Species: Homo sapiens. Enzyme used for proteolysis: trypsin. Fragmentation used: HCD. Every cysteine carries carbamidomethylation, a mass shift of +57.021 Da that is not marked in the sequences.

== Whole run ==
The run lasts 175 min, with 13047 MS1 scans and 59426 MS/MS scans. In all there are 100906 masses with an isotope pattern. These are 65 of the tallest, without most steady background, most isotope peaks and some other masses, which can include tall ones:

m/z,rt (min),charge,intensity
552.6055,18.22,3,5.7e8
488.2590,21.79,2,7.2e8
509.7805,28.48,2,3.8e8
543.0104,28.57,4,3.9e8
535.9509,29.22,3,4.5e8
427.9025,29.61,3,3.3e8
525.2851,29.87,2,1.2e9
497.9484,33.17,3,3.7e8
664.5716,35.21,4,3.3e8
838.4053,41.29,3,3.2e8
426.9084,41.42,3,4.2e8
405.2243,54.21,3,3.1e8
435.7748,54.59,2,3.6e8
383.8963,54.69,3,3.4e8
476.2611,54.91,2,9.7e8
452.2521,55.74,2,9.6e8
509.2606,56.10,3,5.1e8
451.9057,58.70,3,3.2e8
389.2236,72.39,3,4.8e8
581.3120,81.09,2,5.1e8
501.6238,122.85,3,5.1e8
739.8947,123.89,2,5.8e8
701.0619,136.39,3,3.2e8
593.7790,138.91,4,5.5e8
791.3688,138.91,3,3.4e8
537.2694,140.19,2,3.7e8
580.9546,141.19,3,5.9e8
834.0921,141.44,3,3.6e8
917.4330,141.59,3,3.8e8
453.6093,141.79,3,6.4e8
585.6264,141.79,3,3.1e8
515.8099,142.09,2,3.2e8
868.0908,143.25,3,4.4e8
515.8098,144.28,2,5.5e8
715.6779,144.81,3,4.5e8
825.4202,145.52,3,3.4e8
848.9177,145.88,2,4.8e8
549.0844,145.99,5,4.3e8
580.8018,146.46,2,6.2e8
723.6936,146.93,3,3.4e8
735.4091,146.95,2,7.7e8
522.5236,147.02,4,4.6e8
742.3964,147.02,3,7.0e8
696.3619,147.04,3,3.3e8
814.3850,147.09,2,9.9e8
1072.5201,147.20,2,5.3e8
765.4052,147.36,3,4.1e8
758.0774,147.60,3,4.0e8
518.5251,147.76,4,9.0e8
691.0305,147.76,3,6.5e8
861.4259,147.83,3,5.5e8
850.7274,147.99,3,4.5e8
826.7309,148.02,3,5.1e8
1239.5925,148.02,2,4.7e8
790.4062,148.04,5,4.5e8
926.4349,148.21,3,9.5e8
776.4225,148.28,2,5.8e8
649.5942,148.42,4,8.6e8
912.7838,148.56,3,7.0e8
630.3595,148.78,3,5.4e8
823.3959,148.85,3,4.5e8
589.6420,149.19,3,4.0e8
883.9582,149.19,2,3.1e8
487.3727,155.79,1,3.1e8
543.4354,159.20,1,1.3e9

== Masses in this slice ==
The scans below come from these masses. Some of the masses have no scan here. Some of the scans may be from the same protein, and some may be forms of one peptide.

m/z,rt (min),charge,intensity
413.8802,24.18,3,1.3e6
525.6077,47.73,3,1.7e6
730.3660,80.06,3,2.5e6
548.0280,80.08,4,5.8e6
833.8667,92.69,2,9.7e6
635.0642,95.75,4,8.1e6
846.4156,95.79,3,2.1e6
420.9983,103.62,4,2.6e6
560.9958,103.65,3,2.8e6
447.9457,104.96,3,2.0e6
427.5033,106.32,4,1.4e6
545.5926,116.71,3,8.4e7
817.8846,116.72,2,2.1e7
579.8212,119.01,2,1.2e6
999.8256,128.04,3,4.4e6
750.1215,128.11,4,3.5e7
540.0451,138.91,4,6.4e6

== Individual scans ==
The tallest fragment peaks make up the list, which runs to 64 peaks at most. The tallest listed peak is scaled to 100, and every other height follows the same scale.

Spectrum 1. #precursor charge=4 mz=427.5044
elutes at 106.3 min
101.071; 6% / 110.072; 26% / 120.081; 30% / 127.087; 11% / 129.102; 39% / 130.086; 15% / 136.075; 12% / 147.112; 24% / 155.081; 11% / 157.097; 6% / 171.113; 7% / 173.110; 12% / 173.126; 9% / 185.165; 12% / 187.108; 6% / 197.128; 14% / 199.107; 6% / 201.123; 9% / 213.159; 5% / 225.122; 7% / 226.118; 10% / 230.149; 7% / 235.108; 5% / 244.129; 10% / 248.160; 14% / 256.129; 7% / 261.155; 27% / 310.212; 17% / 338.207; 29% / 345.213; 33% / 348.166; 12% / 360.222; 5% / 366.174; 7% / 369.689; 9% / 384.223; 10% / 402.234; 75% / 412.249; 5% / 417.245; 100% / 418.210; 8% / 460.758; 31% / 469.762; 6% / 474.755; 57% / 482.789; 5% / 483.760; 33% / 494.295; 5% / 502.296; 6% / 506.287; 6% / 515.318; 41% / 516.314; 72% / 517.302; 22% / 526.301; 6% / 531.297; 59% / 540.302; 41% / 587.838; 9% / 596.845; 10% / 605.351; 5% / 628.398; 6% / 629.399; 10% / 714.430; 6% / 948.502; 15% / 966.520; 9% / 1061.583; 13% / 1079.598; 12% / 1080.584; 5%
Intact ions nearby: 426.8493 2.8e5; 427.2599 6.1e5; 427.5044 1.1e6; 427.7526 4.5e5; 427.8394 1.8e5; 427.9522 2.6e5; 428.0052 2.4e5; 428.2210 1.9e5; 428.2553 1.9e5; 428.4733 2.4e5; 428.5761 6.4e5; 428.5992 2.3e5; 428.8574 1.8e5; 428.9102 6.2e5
Assigned peaks: 110.072: imm(H), 127.087: internal GP-CO, 129.102: y1-H2O, 130.086: y1-NH3, 136.075: imm(Y), 147.112: y1, 155.081: internal GP, 171.113: internal LG, 173.110: y3++, 199.107: internal PT, 201.123: a2, 230.149: y2-H2O, 235.108: internal YA, 248.160: y2, 256.129: internal GPT, 345.213: y3, 348.166: b3-H2O, 366.174: b3, 369.689: b6-H2O++, 384.223: y4-H2O, 402.234: y4, 418.210: b7-H2O++, 474.755: b8-H2O++, 483.760: b8++, 515.318: y5, 531.297: b9-H2O++, 540.302: b9++, 587.838: b10-H2O++, 596.845: b10++, 628.398: y6, 948.502: b8-H2O, 966.520: b8, 1061.583: b9-H2O, 1079.598: b9
Rank 1: EVHYARPIIILGPTK (0.99)
Source protein: Disks large homolog 4 (DLG4, P78352)

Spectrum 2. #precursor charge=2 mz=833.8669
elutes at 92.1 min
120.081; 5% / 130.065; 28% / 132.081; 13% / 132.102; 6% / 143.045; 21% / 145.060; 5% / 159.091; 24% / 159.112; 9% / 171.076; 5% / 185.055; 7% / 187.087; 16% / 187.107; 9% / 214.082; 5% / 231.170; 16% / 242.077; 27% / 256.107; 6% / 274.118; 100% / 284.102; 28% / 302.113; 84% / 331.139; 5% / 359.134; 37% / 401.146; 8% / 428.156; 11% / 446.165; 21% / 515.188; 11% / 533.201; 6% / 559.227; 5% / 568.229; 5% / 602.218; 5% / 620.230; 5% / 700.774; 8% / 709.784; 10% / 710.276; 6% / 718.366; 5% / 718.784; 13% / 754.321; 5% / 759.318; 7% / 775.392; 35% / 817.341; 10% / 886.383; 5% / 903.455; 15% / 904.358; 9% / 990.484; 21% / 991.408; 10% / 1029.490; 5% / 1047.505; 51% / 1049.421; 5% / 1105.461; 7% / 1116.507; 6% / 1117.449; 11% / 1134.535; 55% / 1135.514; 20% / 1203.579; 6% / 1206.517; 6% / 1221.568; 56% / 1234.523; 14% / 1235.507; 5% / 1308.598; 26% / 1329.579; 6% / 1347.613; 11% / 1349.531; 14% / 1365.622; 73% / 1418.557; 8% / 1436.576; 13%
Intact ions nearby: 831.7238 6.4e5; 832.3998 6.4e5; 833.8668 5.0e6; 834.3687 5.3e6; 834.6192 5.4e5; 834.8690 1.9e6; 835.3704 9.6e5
Assigned peaks: 132.102: y1, 145.060: internal GS, 159.091: imm(W), 159.112: internal SV-CO, 187.107: internal SV, 231.170: y2, 274.118: a2, 284.102: b2-H2O, 302.113: b2, 331.139: a3, 359.134: b3, 428.156: b4-H2O, 446.165: b4, 515.188: b5-H2O, 533.201: b5, 602.218: b6-H2O, 620.230: b6, 709.784: b14-H2O++, 710.276: b14-NH3++, 718.366: y6, 718.784: b14++, 759.318: b15-H2O++, 775.392: y7, 903.455: y8, 990.484: y9, 1029.490: y10-H2O, 1047.505: y10, 1105.461: b11, 1134.535: y11, 1221.568: y12, 1308.598: y13, 1347.613: y14-H2O, 1349.531: b13, 1365.622: y14, 1418.557: b14-H2O, 1436.576: b14
Rank 1: DWGSSSGSQGREDSVL (0.99)
Source protein: Disks large homolog 4 (DLG4, P78352)

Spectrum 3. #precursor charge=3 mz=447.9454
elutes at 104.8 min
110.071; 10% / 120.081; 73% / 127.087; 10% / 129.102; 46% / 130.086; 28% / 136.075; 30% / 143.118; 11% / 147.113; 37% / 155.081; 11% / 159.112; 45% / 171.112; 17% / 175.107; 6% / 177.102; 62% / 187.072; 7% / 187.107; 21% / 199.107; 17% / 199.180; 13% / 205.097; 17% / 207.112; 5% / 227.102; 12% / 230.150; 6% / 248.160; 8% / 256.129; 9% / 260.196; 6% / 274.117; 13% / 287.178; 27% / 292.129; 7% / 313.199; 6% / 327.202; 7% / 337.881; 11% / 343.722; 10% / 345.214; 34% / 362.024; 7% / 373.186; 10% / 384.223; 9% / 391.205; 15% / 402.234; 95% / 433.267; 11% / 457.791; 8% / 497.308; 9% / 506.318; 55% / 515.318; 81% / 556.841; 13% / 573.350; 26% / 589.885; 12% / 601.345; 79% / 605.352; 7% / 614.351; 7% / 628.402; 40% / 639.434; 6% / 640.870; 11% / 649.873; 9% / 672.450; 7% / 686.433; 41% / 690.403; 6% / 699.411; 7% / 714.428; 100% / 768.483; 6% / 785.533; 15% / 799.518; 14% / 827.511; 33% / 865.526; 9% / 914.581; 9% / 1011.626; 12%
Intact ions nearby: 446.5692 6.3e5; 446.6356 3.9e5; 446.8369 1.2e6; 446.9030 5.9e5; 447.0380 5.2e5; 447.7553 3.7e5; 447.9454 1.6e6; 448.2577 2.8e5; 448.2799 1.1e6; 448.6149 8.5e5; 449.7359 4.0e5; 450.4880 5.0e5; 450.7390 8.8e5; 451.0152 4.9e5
Against scan 1, the neutral mass is about 365.17 Da lighter. Shared peaks include that scan's y1, y2, y3, y4, y5 and y6. Shifted by that mass: that scan's b8 to 601.345 (b5 here), b9 to 714.428 (b6 here).
Assigned peaks: 127.087: internal GP-CO, 129.102: y1-H2O, 130.086: y1-NH3, 136.075: imm(Y), 143.118: internal LG-CO, 147.113: y1, 155.081: internal GP, 171.112: internal LG, 199.107: internal PT, 207.112: a2, 230.150: y2-H2O, 248.160: y2, 256.129: internal GPT, 327.202: y3-H2O, 345.214: y3, 384.223: y4-H2O, 391.205: b3, 402.234: y4, 497.308: y5-H2O, 515.318: y5, 573.350: a5, 589.885: y11++, 601.345: b5, 628.402: y6, 686.433: a6, 714.428: b6, 799.518: a7, 827.511: b7
Rank 1: YARPIIILGPTK (0.99)
Source protein: Disks large homolog 4 (DLG4, P78352)

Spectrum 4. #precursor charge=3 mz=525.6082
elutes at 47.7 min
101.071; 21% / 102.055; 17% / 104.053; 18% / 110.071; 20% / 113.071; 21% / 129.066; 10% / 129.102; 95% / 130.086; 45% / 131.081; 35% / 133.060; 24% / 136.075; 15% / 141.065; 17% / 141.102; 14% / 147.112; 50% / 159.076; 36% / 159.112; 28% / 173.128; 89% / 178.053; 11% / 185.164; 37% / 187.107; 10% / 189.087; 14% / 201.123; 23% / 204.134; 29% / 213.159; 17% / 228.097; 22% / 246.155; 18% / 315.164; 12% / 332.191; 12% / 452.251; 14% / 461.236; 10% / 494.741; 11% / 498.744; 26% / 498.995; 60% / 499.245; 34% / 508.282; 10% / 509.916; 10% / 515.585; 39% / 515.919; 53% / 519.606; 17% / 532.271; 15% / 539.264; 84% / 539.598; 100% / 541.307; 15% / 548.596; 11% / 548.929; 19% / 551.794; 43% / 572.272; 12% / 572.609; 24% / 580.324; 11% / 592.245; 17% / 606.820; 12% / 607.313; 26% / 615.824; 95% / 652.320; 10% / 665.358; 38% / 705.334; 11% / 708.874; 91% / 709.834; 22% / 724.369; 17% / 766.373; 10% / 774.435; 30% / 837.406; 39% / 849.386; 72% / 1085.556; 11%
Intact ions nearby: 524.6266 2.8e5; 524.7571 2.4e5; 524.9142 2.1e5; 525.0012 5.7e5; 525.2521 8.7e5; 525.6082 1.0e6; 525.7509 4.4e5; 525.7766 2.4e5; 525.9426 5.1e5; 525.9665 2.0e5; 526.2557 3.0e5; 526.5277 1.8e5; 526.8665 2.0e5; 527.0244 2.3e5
Assigned peaks: 101.071: imm(Q), 102.055: imm(E), 129.102: y1-H2O, 130.086: y1-NH3, 131.081: a2, 141.065: b2-H2O, 147.112: y1, 159.076: b2, 187.107: y2-NH3, 204.134: y2, 228.097: b3-H2O, 315.164: y3-NH3, 332.191: y3, 461.236: y4, 508.282: y9++, 519.606: parent-H2O+++, 532.271: y5, 551.794: y10++, 606.820: y11-H2O++, 607.313: y11-NH3++, 615.824: y11++, 665.358: y12++, 708.874: y13++, 1085.556: y10-NH3
Rank 1: GTSVQSVREVAEQGK (0.99)
Source protein: Disks large homolog 4 (DLG4, P78352)

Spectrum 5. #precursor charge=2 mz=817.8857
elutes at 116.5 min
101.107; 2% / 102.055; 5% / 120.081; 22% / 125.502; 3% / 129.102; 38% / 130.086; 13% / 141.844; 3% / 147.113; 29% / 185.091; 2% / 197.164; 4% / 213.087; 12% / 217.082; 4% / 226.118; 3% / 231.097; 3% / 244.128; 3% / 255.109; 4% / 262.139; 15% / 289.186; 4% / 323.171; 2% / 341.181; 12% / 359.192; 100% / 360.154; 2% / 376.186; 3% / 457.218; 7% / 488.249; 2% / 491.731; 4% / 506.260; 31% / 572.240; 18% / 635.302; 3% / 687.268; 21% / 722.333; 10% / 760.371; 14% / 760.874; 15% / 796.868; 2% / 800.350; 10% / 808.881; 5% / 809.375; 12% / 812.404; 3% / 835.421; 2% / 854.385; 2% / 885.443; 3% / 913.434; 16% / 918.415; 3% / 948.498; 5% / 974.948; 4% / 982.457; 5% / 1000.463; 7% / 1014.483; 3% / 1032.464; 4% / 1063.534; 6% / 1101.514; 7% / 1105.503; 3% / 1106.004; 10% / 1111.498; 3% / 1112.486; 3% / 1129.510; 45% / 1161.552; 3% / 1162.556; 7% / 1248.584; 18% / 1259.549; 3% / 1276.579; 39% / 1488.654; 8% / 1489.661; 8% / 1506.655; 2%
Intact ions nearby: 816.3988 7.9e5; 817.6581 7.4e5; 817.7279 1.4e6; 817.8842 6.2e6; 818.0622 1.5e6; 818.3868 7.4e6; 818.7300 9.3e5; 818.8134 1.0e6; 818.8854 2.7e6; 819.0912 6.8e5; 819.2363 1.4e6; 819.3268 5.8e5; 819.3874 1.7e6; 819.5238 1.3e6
Assigned peaks: 101.107: imm(K), 102.055: imm(E), 120.081: imm(F), 129.102: y1-H2O, 130.086: y1-NH3, 147.113: y1, 185.091: internal PD-CO, 213.087: internal PD, 217.082: internal SE, 244.128: y2-H2O, 255.109: b2-NH3, 262.139: y2, 341.181: y3-H2O, 359.192: y3, 360.154: internal FPD, 457.218: b4, 488.249: y4-H2O, 491.731: b9-H2O++, 506.260: y4, 572.240: b5, 635.302: y5, 687.268: b6, 722.333: y6, 760.371: y13++, 760.874: y13++ M+1, 800.350: b7, 808.881: parent-H2O++, 809.375: parent-NH3++, 835.421: y7, 885.443: a8, 913.434: b8, 948.498: y8, 982.457: b9-H2O, 1000.463: b9, 1063.534: y9, 1101.514: a10, 1111.498: b10-H2O, 1112.486: b10-NH3, 1129.510: b10, 1248.584: a11, 1259.549: b11-NH3, 1276.579: b11, 1488.654: b13, 1489.661: b13 M+1
Rank 1: DRANDDLLSEFPDK (0.99)
Source protein: Disks large homolog 4 (DLG4, P78352)

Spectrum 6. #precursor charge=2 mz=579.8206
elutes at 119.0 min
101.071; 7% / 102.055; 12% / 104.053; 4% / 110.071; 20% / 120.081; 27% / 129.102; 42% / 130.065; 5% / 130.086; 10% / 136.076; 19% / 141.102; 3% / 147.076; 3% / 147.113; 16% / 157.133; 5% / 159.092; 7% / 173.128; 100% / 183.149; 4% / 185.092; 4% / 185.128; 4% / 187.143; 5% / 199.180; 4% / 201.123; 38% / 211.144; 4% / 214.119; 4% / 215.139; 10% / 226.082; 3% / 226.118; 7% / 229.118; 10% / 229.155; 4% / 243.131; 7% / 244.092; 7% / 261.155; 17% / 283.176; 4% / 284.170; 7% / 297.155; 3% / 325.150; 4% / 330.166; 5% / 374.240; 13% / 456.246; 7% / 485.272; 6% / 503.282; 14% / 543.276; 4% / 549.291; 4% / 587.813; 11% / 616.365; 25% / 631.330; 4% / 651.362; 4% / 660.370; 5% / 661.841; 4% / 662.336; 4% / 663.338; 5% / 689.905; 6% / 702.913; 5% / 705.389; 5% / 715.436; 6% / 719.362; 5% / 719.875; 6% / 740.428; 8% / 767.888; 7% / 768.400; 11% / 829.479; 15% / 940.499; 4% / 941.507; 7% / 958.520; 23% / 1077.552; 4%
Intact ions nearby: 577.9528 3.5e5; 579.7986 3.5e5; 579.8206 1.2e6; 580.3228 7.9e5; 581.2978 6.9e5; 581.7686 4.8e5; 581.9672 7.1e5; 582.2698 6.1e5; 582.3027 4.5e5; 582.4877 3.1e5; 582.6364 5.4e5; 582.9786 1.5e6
Assigned peaks: 102.055: imm(E), 129.102: y1-H2O, 130.086: y1-NH3, 147.113: y1, 173.128: a2, 201.123: b2, 214.119: internal NV, 226.082: internal EN-H2O, 244.092: internal EN, 261.155: y2, 330.166: b3, 374.240: y3, 456.246: internal LENV, 485.272: y4-H2O, 503.282: y4, 543.276: b5, 616.365: y5, 715.436: y6, 829.479: y7, 958.520: y8
Rank 1: SLENVLEINK (0.99)
Source protein: Disks large homolog 4 (DLG4, P78352)

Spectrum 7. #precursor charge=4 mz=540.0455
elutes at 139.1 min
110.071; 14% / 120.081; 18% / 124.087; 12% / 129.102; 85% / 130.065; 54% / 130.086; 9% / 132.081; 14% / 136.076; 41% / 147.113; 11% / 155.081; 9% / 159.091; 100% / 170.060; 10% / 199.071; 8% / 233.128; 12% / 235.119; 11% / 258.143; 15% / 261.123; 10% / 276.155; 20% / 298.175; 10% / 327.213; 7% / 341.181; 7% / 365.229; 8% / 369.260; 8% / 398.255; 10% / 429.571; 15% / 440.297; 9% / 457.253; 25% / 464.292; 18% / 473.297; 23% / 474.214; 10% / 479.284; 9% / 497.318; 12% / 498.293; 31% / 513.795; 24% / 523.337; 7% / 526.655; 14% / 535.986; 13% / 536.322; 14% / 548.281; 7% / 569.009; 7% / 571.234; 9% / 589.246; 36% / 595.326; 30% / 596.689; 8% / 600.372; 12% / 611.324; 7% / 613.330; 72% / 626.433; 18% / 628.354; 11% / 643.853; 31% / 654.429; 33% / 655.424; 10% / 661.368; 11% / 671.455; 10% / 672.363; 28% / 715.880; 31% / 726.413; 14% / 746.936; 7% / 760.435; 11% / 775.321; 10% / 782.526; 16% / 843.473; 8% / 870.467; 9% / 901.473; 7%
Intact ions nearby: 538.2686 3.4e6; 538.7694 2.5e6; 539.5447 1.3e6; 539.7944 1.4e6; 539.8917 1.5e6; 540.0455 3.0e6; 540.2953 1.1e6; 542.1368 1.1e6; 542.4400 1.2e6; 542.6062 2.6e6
Assigned peaks: 120.081: b2-NH3++, 136.076: imm(Y), 155.081: internal GP, 159.091: imm(W), 233.128: internal PY-CO, 258.143: internal LSG, 261.123: internal PY, 369.260: b3, 429.571: y10+++, 457.253: y7++, 513.795: y8++, 595.326: y9++, 611.324: y5-NH3, 613.330: b5, 628.354: y5, 643.853: y10++, 672.363: y11++, 715.880: y12++, 726.413: b6, 870.467: b8
Rank 1: RVIEDLSGPYIWVPARER selected as M+1 (0.99)
Source protein: Disks large homolog 4 (DLG4, P78352)

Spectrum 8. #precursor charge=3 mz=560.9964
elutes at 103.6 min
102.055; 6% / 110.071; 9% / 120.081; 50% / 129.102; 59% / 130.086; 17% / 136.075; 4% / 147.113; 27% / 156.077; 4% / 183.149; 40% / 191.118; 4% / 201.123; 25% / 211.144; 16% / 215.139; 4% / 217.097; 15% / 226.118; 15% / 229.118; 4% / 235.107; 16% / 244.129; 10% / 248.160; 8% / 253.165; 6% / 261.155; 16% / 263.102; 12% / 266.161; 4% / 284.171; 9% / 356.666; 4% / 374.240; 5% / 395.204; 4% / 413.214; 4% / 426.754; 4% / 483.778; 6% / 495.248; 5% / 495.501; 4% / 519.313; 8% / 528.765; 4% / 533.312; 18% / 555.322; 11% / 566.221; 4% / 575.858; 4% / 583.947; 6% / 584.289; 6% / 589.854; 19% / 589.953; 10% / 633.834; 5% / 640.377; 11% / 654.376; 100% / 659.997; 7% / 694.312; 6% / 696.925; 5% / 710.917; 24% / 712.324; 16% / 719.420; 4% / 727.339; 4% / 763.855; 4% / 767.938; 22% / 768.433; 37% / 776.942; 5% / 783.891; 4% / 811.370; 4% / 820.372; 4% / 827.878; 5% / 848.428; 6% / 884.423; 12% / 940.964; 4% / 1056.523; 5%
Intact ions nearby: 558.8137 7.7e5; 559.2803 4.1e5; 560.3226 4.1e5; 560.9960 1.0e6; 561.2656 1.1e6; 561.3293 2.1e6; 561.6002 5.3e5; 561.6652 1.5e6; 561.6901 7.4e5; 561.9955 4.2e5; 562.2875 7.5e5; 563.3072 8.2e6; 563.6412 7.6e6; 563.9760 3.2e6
Against scan 6, this peptide measures about 522.34 Da heavier. Shared peaks include that scan's y1, y2 and y3.
Assigned peaks: 102.055: imm(E), 129.102: y1-H2O, 130.086: y1-NH3, 147.113: y1, 244.129: y2-NH3, 253.165: b2-NH3, 261.155: y2, 374.240: y3, 426.754: b7++, 483.778: b8++, 533.312: b9++, 555.322: parent-NH3+++, 589.854: b10++, 654.376: b11++, 710.917: b12++, 767.938: b13++, 768.433: b13++ M+1
Rank 1: IRPRSLENVLEINK (0.99)
Source protein: Disks large homolog 4 (DLG4, P78352)

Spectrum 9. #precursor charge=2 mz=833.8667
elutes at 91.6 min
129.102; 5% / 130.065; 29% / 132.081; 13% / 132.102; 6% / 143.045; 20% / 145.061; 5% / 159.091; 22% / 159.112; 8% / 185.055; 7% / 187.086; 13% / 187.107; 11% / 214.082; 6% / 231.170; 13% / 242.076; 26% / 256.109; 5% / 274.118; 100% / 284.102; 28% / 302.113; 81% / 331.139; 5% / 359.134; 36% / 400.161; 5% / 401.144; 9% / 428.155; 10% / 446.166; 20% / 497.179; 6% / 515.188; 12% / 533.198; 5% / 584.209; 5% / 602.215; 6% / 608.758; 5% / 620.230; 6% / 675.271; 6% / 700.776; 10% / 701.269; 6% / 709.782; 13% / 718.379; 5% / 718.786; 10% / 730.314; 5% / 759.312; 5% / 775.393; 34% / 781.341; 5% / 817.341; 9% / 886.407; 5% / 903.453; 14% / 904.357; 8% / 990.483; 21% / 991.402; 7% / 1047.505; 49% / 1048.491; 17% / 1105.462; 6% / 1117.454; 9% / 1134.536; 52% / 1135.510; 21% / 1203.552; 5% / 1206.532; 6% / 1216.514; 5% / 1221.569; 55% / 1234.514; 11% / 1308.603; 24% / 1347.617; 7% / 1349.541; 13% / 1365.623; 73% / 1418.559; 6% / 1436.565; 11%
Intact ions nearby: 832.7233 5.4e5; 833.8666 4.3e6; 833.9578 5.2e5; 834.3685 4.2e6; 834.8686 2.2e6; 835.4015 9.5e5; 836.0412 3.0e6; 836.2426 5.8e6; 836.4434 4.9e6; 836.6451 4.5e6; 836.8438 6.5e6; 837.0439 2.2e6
Same precursor as scan 2. The peaks in common include that scan's y7, y8, y9, y10, y11, y12, y13 and y14.
Assigned peaks: 132.102: y1, 145.061: internal GS, 159.091: imm(W), 159.112: internal SV-CO, 187.107: internal SV, 231.170: y2, 274.118: a2, 284.102: b2-H2O, 302.113: b2, 331.139: a3, 359.134: b3, 428.155: b4-H2O, 446.166: b4, 515.188: b5-H2O, 533.198: b5, 602.215: b6-H2O, 620.230: b6, 675.271: b13++, 709.782: b14-H2O++, 718.786: b14++, 759.312: b15-H2O++, 775.393: y7, 903.453: y8, 990.483: y9, 1047.505: y10, 1105.462: b11, 1134.536: y11, 1203.552: y12-H2O, 1221.569: y12, 1234.514: b12, 1308.603: y13, 1347.617: y14-H2O, 1349.541: b13, 1365.623: y14, 1418.559: b14-H2O, 1436.565: b14
Rank 1: DWGSSSGSQGREDSVL (0.99)
Source protein: Disks large homolog 4 (DLG4, P78352)

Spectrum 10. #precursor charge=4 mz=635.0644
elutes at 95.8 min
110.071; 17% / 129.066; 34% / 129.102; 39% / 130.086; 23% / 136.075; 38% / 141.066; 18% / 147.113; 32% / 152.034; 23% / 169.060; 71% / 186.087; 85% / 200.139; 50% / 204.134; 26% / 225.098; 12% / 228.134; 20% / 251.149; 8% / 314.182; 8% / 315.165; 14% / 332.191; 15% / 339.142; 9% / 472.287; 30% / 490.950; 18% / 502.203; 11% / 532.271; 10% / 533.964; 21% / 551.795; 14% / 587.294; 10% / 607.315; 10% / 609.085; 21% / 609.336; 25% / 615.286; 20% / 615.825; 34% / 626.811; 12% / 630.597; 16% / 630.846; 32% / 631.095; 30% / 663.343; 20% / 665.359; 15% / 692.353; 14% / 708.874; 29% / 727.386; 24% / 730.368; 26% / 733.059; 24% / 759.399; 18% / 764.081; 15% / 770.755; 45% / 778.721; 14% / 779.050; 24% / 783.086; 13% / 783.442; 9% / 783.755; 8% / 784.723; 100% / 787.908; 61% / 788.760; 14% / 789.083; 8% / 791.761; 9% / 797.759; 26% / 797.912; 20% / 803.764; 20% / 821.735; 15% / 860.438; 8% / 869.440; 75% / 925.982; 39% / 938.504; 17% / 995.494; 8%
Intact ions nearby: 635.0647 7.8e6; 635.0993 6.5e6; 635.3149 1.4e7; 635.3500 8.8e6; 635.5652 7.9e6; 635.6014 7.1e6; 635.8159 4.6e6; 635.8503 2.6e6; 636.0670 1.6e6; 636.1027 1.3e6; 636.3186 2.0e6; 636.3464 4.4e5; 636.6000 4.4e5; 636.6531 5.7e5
Relative to scan 4, the neutral mass is about 962.43 Da heavier. Recurring here: that scan's y1, y2, y3, y5, y10++, y11++, y12++ and y13++.
Assigned peaks: 110.071: imm(H), 129.102: y1-H2O, 130.086: y1-NH3, 136.075: imm(Y), 147.113: y1, 169.060: b2-NH3, 186.087: b2, 200.139: internal VQ-CO, 204.134: y2, 225.098: internal SH, 228.134: internal VQ, 251.149: internal HL, 314.182: y3-H2O, 315.165: y3-NH3, 332.191: y3, 339.142: internal NSH, 502.203: internal YNSH, 532.271: y5, 551.795: y10++, 607.315: y11-NH3++, 615.825: y11++, 663.343: y18+++, 665.359: y12++, 692.353: y19+++, 708.874: y13++, 730.368: y20+++, 759.399: y14++, 784.723: y21+++, 787.908: y15++, 860.438: y16-H2O++, 869.440: y16++, 925.982: y17++
Rank 1: GQYNSHLYGTSVQSVREVAEQGK (0.99)
Source protein: Disks large homolog 4 (DLG4, P78352)

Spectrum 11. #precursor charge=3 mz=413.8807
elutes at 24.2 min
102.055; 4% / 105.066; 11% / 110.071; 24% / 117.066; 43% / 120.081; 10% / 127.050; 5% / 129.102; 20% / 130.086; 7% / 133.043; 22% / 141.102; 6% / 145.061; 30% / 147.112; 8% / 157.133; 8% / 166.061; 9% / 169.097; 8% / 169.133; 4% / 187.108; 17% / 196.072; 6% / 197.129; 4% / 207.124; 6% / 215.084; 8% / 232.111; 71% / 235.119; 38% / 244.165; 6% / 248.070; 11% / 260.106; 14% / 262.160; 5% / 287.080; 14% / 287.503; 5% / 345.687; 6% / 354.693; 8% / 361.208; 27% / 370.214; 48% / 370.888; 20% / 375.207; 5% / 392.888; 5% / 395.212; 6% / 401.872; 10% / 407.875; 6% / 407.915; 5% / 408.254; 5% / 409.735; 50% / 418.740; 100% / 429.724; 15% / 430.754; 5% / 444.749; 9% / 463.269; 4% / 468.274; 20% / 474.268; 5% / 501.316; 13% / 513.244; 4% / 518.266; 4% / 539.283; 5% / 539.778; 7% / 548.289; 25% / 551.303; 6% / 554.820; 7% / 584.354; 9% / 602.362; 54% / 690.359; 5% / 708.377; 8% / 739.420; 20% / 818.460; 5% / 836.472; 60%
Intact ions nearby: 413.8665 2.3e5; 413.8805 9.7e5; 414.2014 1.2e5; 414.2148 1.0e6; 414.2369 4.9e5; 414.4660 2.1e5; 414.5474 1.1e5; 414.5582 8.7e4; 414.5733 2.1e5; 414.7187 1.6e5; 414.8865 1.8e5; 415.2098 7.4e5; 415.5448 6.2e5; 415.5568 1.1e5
Assigned peaks: 110.071: imm(H), 117.066: a2, 127.050: b2-H2O, 129.102: y1-H2O, 130.086: y1-NH3, 133.043: imm(C(cam)), 145.061: b2, 147.112: y1, 169.133: internal VP-CO, 197.129: internal VP, 207.124: internal PH-CO, 232.111: internal CV-CO, 235.119: internal PH, 244.165: y2, 248.070: internal SC, 260.106: internal CV, 287.080: b3-H2O, 361.208: y6-H2O++, 370.214: y6++, 407.875: parent-H2O+++, 409.735: y7-H2O++, 418.740: y7++, 468.274: y8++, 501.316: y4, 539.283: y9-H2O++, 539.778: y9-NH3++, 548.289: y9++, 584.354: y5-H2O, 602.362: y5, 739.420: y6, 818.460: y7-H2O, 836.472: y7
Rank 1: GSCVPHTTRPK (0.99)
Source protein: Disks large homolog 4 (DLG4, P78352) (or a close relative)

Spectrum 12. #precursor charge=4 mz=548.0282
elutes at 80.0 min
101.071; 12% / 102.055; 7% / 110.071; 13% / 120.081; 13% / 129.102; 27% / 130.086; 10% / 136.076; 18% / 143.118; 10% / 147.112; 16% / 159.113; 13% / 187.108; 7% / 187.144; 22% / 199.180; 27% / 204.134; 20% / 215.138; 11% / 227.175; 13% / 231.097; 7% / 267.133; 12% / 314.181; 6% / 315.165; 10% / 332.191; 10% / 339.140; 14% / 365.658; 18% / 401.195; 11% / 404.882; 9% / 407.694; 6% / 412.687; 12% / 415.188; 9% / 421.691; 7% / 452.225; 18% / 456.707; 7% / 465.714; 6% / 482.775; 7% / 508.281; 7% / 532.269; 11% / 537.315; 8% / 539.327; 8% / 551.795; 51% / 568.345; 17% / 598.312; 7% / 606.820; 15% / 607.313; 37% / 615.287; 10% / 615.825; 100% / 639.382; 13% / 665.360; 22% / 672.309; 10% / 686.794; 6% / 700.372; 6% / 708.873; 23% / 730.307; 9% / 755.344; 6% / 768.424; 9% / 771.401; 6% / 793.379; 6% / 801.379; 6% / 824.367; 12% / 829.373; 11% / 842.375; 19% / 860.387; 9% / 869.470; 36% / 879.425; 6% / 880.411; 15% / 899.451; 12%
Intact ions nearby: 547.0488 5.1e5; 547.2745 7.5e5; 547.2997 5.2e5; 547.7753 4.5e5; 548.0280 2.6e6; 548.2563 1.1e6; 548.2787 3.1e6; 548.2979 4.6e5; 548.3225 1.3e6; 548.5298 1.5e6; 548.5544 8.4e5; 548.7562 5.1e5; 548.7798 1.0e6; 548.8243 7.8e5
Against scan 10, this peptide measures about 348.14 Da lighter. Recurring here: that scan's y1, y2, y3, y5, y10++, y11++, y12++ and y13++.
Assigned peaks: 101.071: imm(Q), 102.055: imm(E), 110.071: imm(H), 129.102: y1-H2O, 130.086: y1-NH3, 136.076: imm(Y), 147.112: y1, 187.108: y2-NH3, 204.134: y2, 314.181: y3-H2O, 315.165: y3-NH3, 332.191: y3, 339.140: b3, 421.691: b8-H2O++, 452.225: b4, 508.281: y9++, 532.269: y5, 551.795: y10++, 606.820: y11-H2O++, 607.313: y11-NH3++, 615.287: b5, 615.825: y11++, 665.360: y12++, 672.309: b6, 708.873: y13++, 755.344: b7-H2O, 842.375: b8-H2O, 860.387: b8, 899.451: y8-NH3
Rank 1: NSHLYGTSVQSVREVAEQGK (0.99)
Source protein: Disks large homolog 4 (DLG4, P78352)

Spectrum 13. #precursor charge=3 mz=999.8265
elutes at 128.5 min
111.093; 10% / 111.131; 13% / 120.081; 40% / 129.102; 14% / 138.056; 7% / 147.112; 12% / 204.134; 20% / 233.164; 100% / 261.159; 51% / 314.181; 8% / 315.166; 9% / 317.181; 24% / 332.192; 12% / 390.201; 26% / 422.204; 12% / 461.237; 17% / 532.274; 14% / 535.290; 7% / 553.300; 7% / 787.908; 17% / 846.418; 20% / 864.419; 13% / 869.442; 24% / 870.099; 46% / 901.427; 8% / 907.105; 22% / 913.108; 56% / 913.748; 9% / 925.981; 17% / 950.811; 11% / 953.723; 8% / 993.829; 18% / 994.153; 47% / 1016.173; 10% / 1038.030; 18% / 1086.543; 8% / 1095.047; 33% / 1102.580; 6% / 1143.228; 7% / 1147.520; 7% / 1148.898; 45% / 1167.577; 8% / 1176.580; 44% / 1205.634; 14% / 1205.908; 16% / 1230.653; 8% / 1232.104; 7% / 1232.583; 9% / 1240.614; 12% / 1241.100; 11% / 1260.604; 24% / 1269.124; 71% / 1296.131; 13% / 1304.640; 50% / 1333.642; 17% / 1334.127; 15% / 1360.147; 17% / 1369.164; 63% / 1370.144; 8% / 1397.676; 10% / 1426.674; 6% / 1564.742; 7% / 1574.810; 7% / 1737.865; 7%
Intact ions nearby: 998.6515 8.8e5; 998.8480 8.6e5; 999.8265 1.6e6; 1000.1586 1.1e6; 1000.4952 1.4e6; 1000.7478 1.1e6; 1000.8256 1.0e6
Relative to scan 10, this peptide measures about 460.23 Da heavier. Recurring here: that scan's y1, y2, y3, y5, y15++, y16++ and y17++.
Assigned peaks: 120.081: imm(F), 129.102: y1-H2O, 147.112: y1, 204.134: y2, 233.164: a2, 261.159: b2, 314.181: y3-H2O, 315.166: y3-NH3, 332.192: y3, 390.201: b3, 461.237: b4, 532.274: y5, 787.908: y15++, 869.442: y16++, 870.099: y24+++, 913.108: y25+++, 925.981: y17++, 993.829: parent-H2O+++, 994.153: parent-NH3+++, 1038.030: y19++, 1086.543: y20-NH3++, 1095.047: y20++, 1102.580: y10, 1147.520: b10, 1167.577: y21-H2O++, 1176.580: y21++, 1230.653: y11, 1232.104: y22-NH3++, 1240.614: y22++, 1260.604: b11, 1269.124: b23++, 1296.131: y24-NH3++, 1304.640: y24++, 1333.642: b24++, 1360.147: y25-H2O++, 1369.164: y25++, 1397.676: b25++, 1574.810: y15, 1737.865: y16
Rank 1: FIEAGQYNSHLYGTSVQSVREVAEQGK (0.99)
Source protein: Disks large homolog 4 (DLG4, P78352)

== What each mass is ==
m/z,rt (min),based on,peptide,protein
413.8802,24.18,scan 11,GSCVPHTTRPK,DLG4 (or a close relative)
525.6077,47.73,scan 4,GTSVQSVREVAEQGK,DLG4
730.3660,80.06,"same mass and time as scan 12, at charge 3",NSHLYGTSVQSVREVAEQGK,DLG4
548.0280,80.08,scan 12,NSHLYGTSVQSVREVAEQGK,DLG4
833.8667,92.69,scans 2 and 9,DWGSSSGSQGREDSVL,DLG4
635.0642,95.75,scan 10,GQYNSHLYGTSVQSVREVAEQGK,DLG4
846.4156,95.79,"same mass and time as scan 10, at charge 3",GQYNSHLYGTSVQSVREVAEQGK,DLG4
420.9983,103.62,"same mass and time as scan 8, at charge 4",IRPRSLENVLEINK,DLG4
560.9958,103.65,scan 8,IRPRSLENVLEINK,DLG4
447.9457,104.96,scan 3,YARPIIILGPTK,DLG4
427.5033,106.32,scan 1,EVHYARPIIILGPTK,DLG4
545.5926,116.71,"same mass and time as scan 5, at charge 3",DRANDDLLSEFPDK,DLG4
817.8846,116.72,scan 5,DRANDDLLSEFPDK,DLG4
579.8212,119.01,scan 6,SLENVLEINK,DLG4
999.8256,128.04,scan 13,FIEAGQYNSHLYGTSVQSVREVAEQGK,DLG4
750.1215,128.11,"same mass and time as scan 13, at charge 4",FIEAGQYNSHLYGTSVQSVREVAEQGK,DLG4
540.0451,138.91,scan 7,RVIEDLSGPYIWVPARER selected as M+1,DLG4

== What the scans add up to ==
- Scans 1, 2, 3, 4, 5, 6, 7, 8, 9, 10, 11, 12 and 13: 12 peptides of Disks large homolog 4 (DLG4, P78352). These scans cover residues 506-521, 530-558, 560-570, 598-624, 650-663 and 706-723 of its 724 residues. 1 of the peptides could also come from a close relative.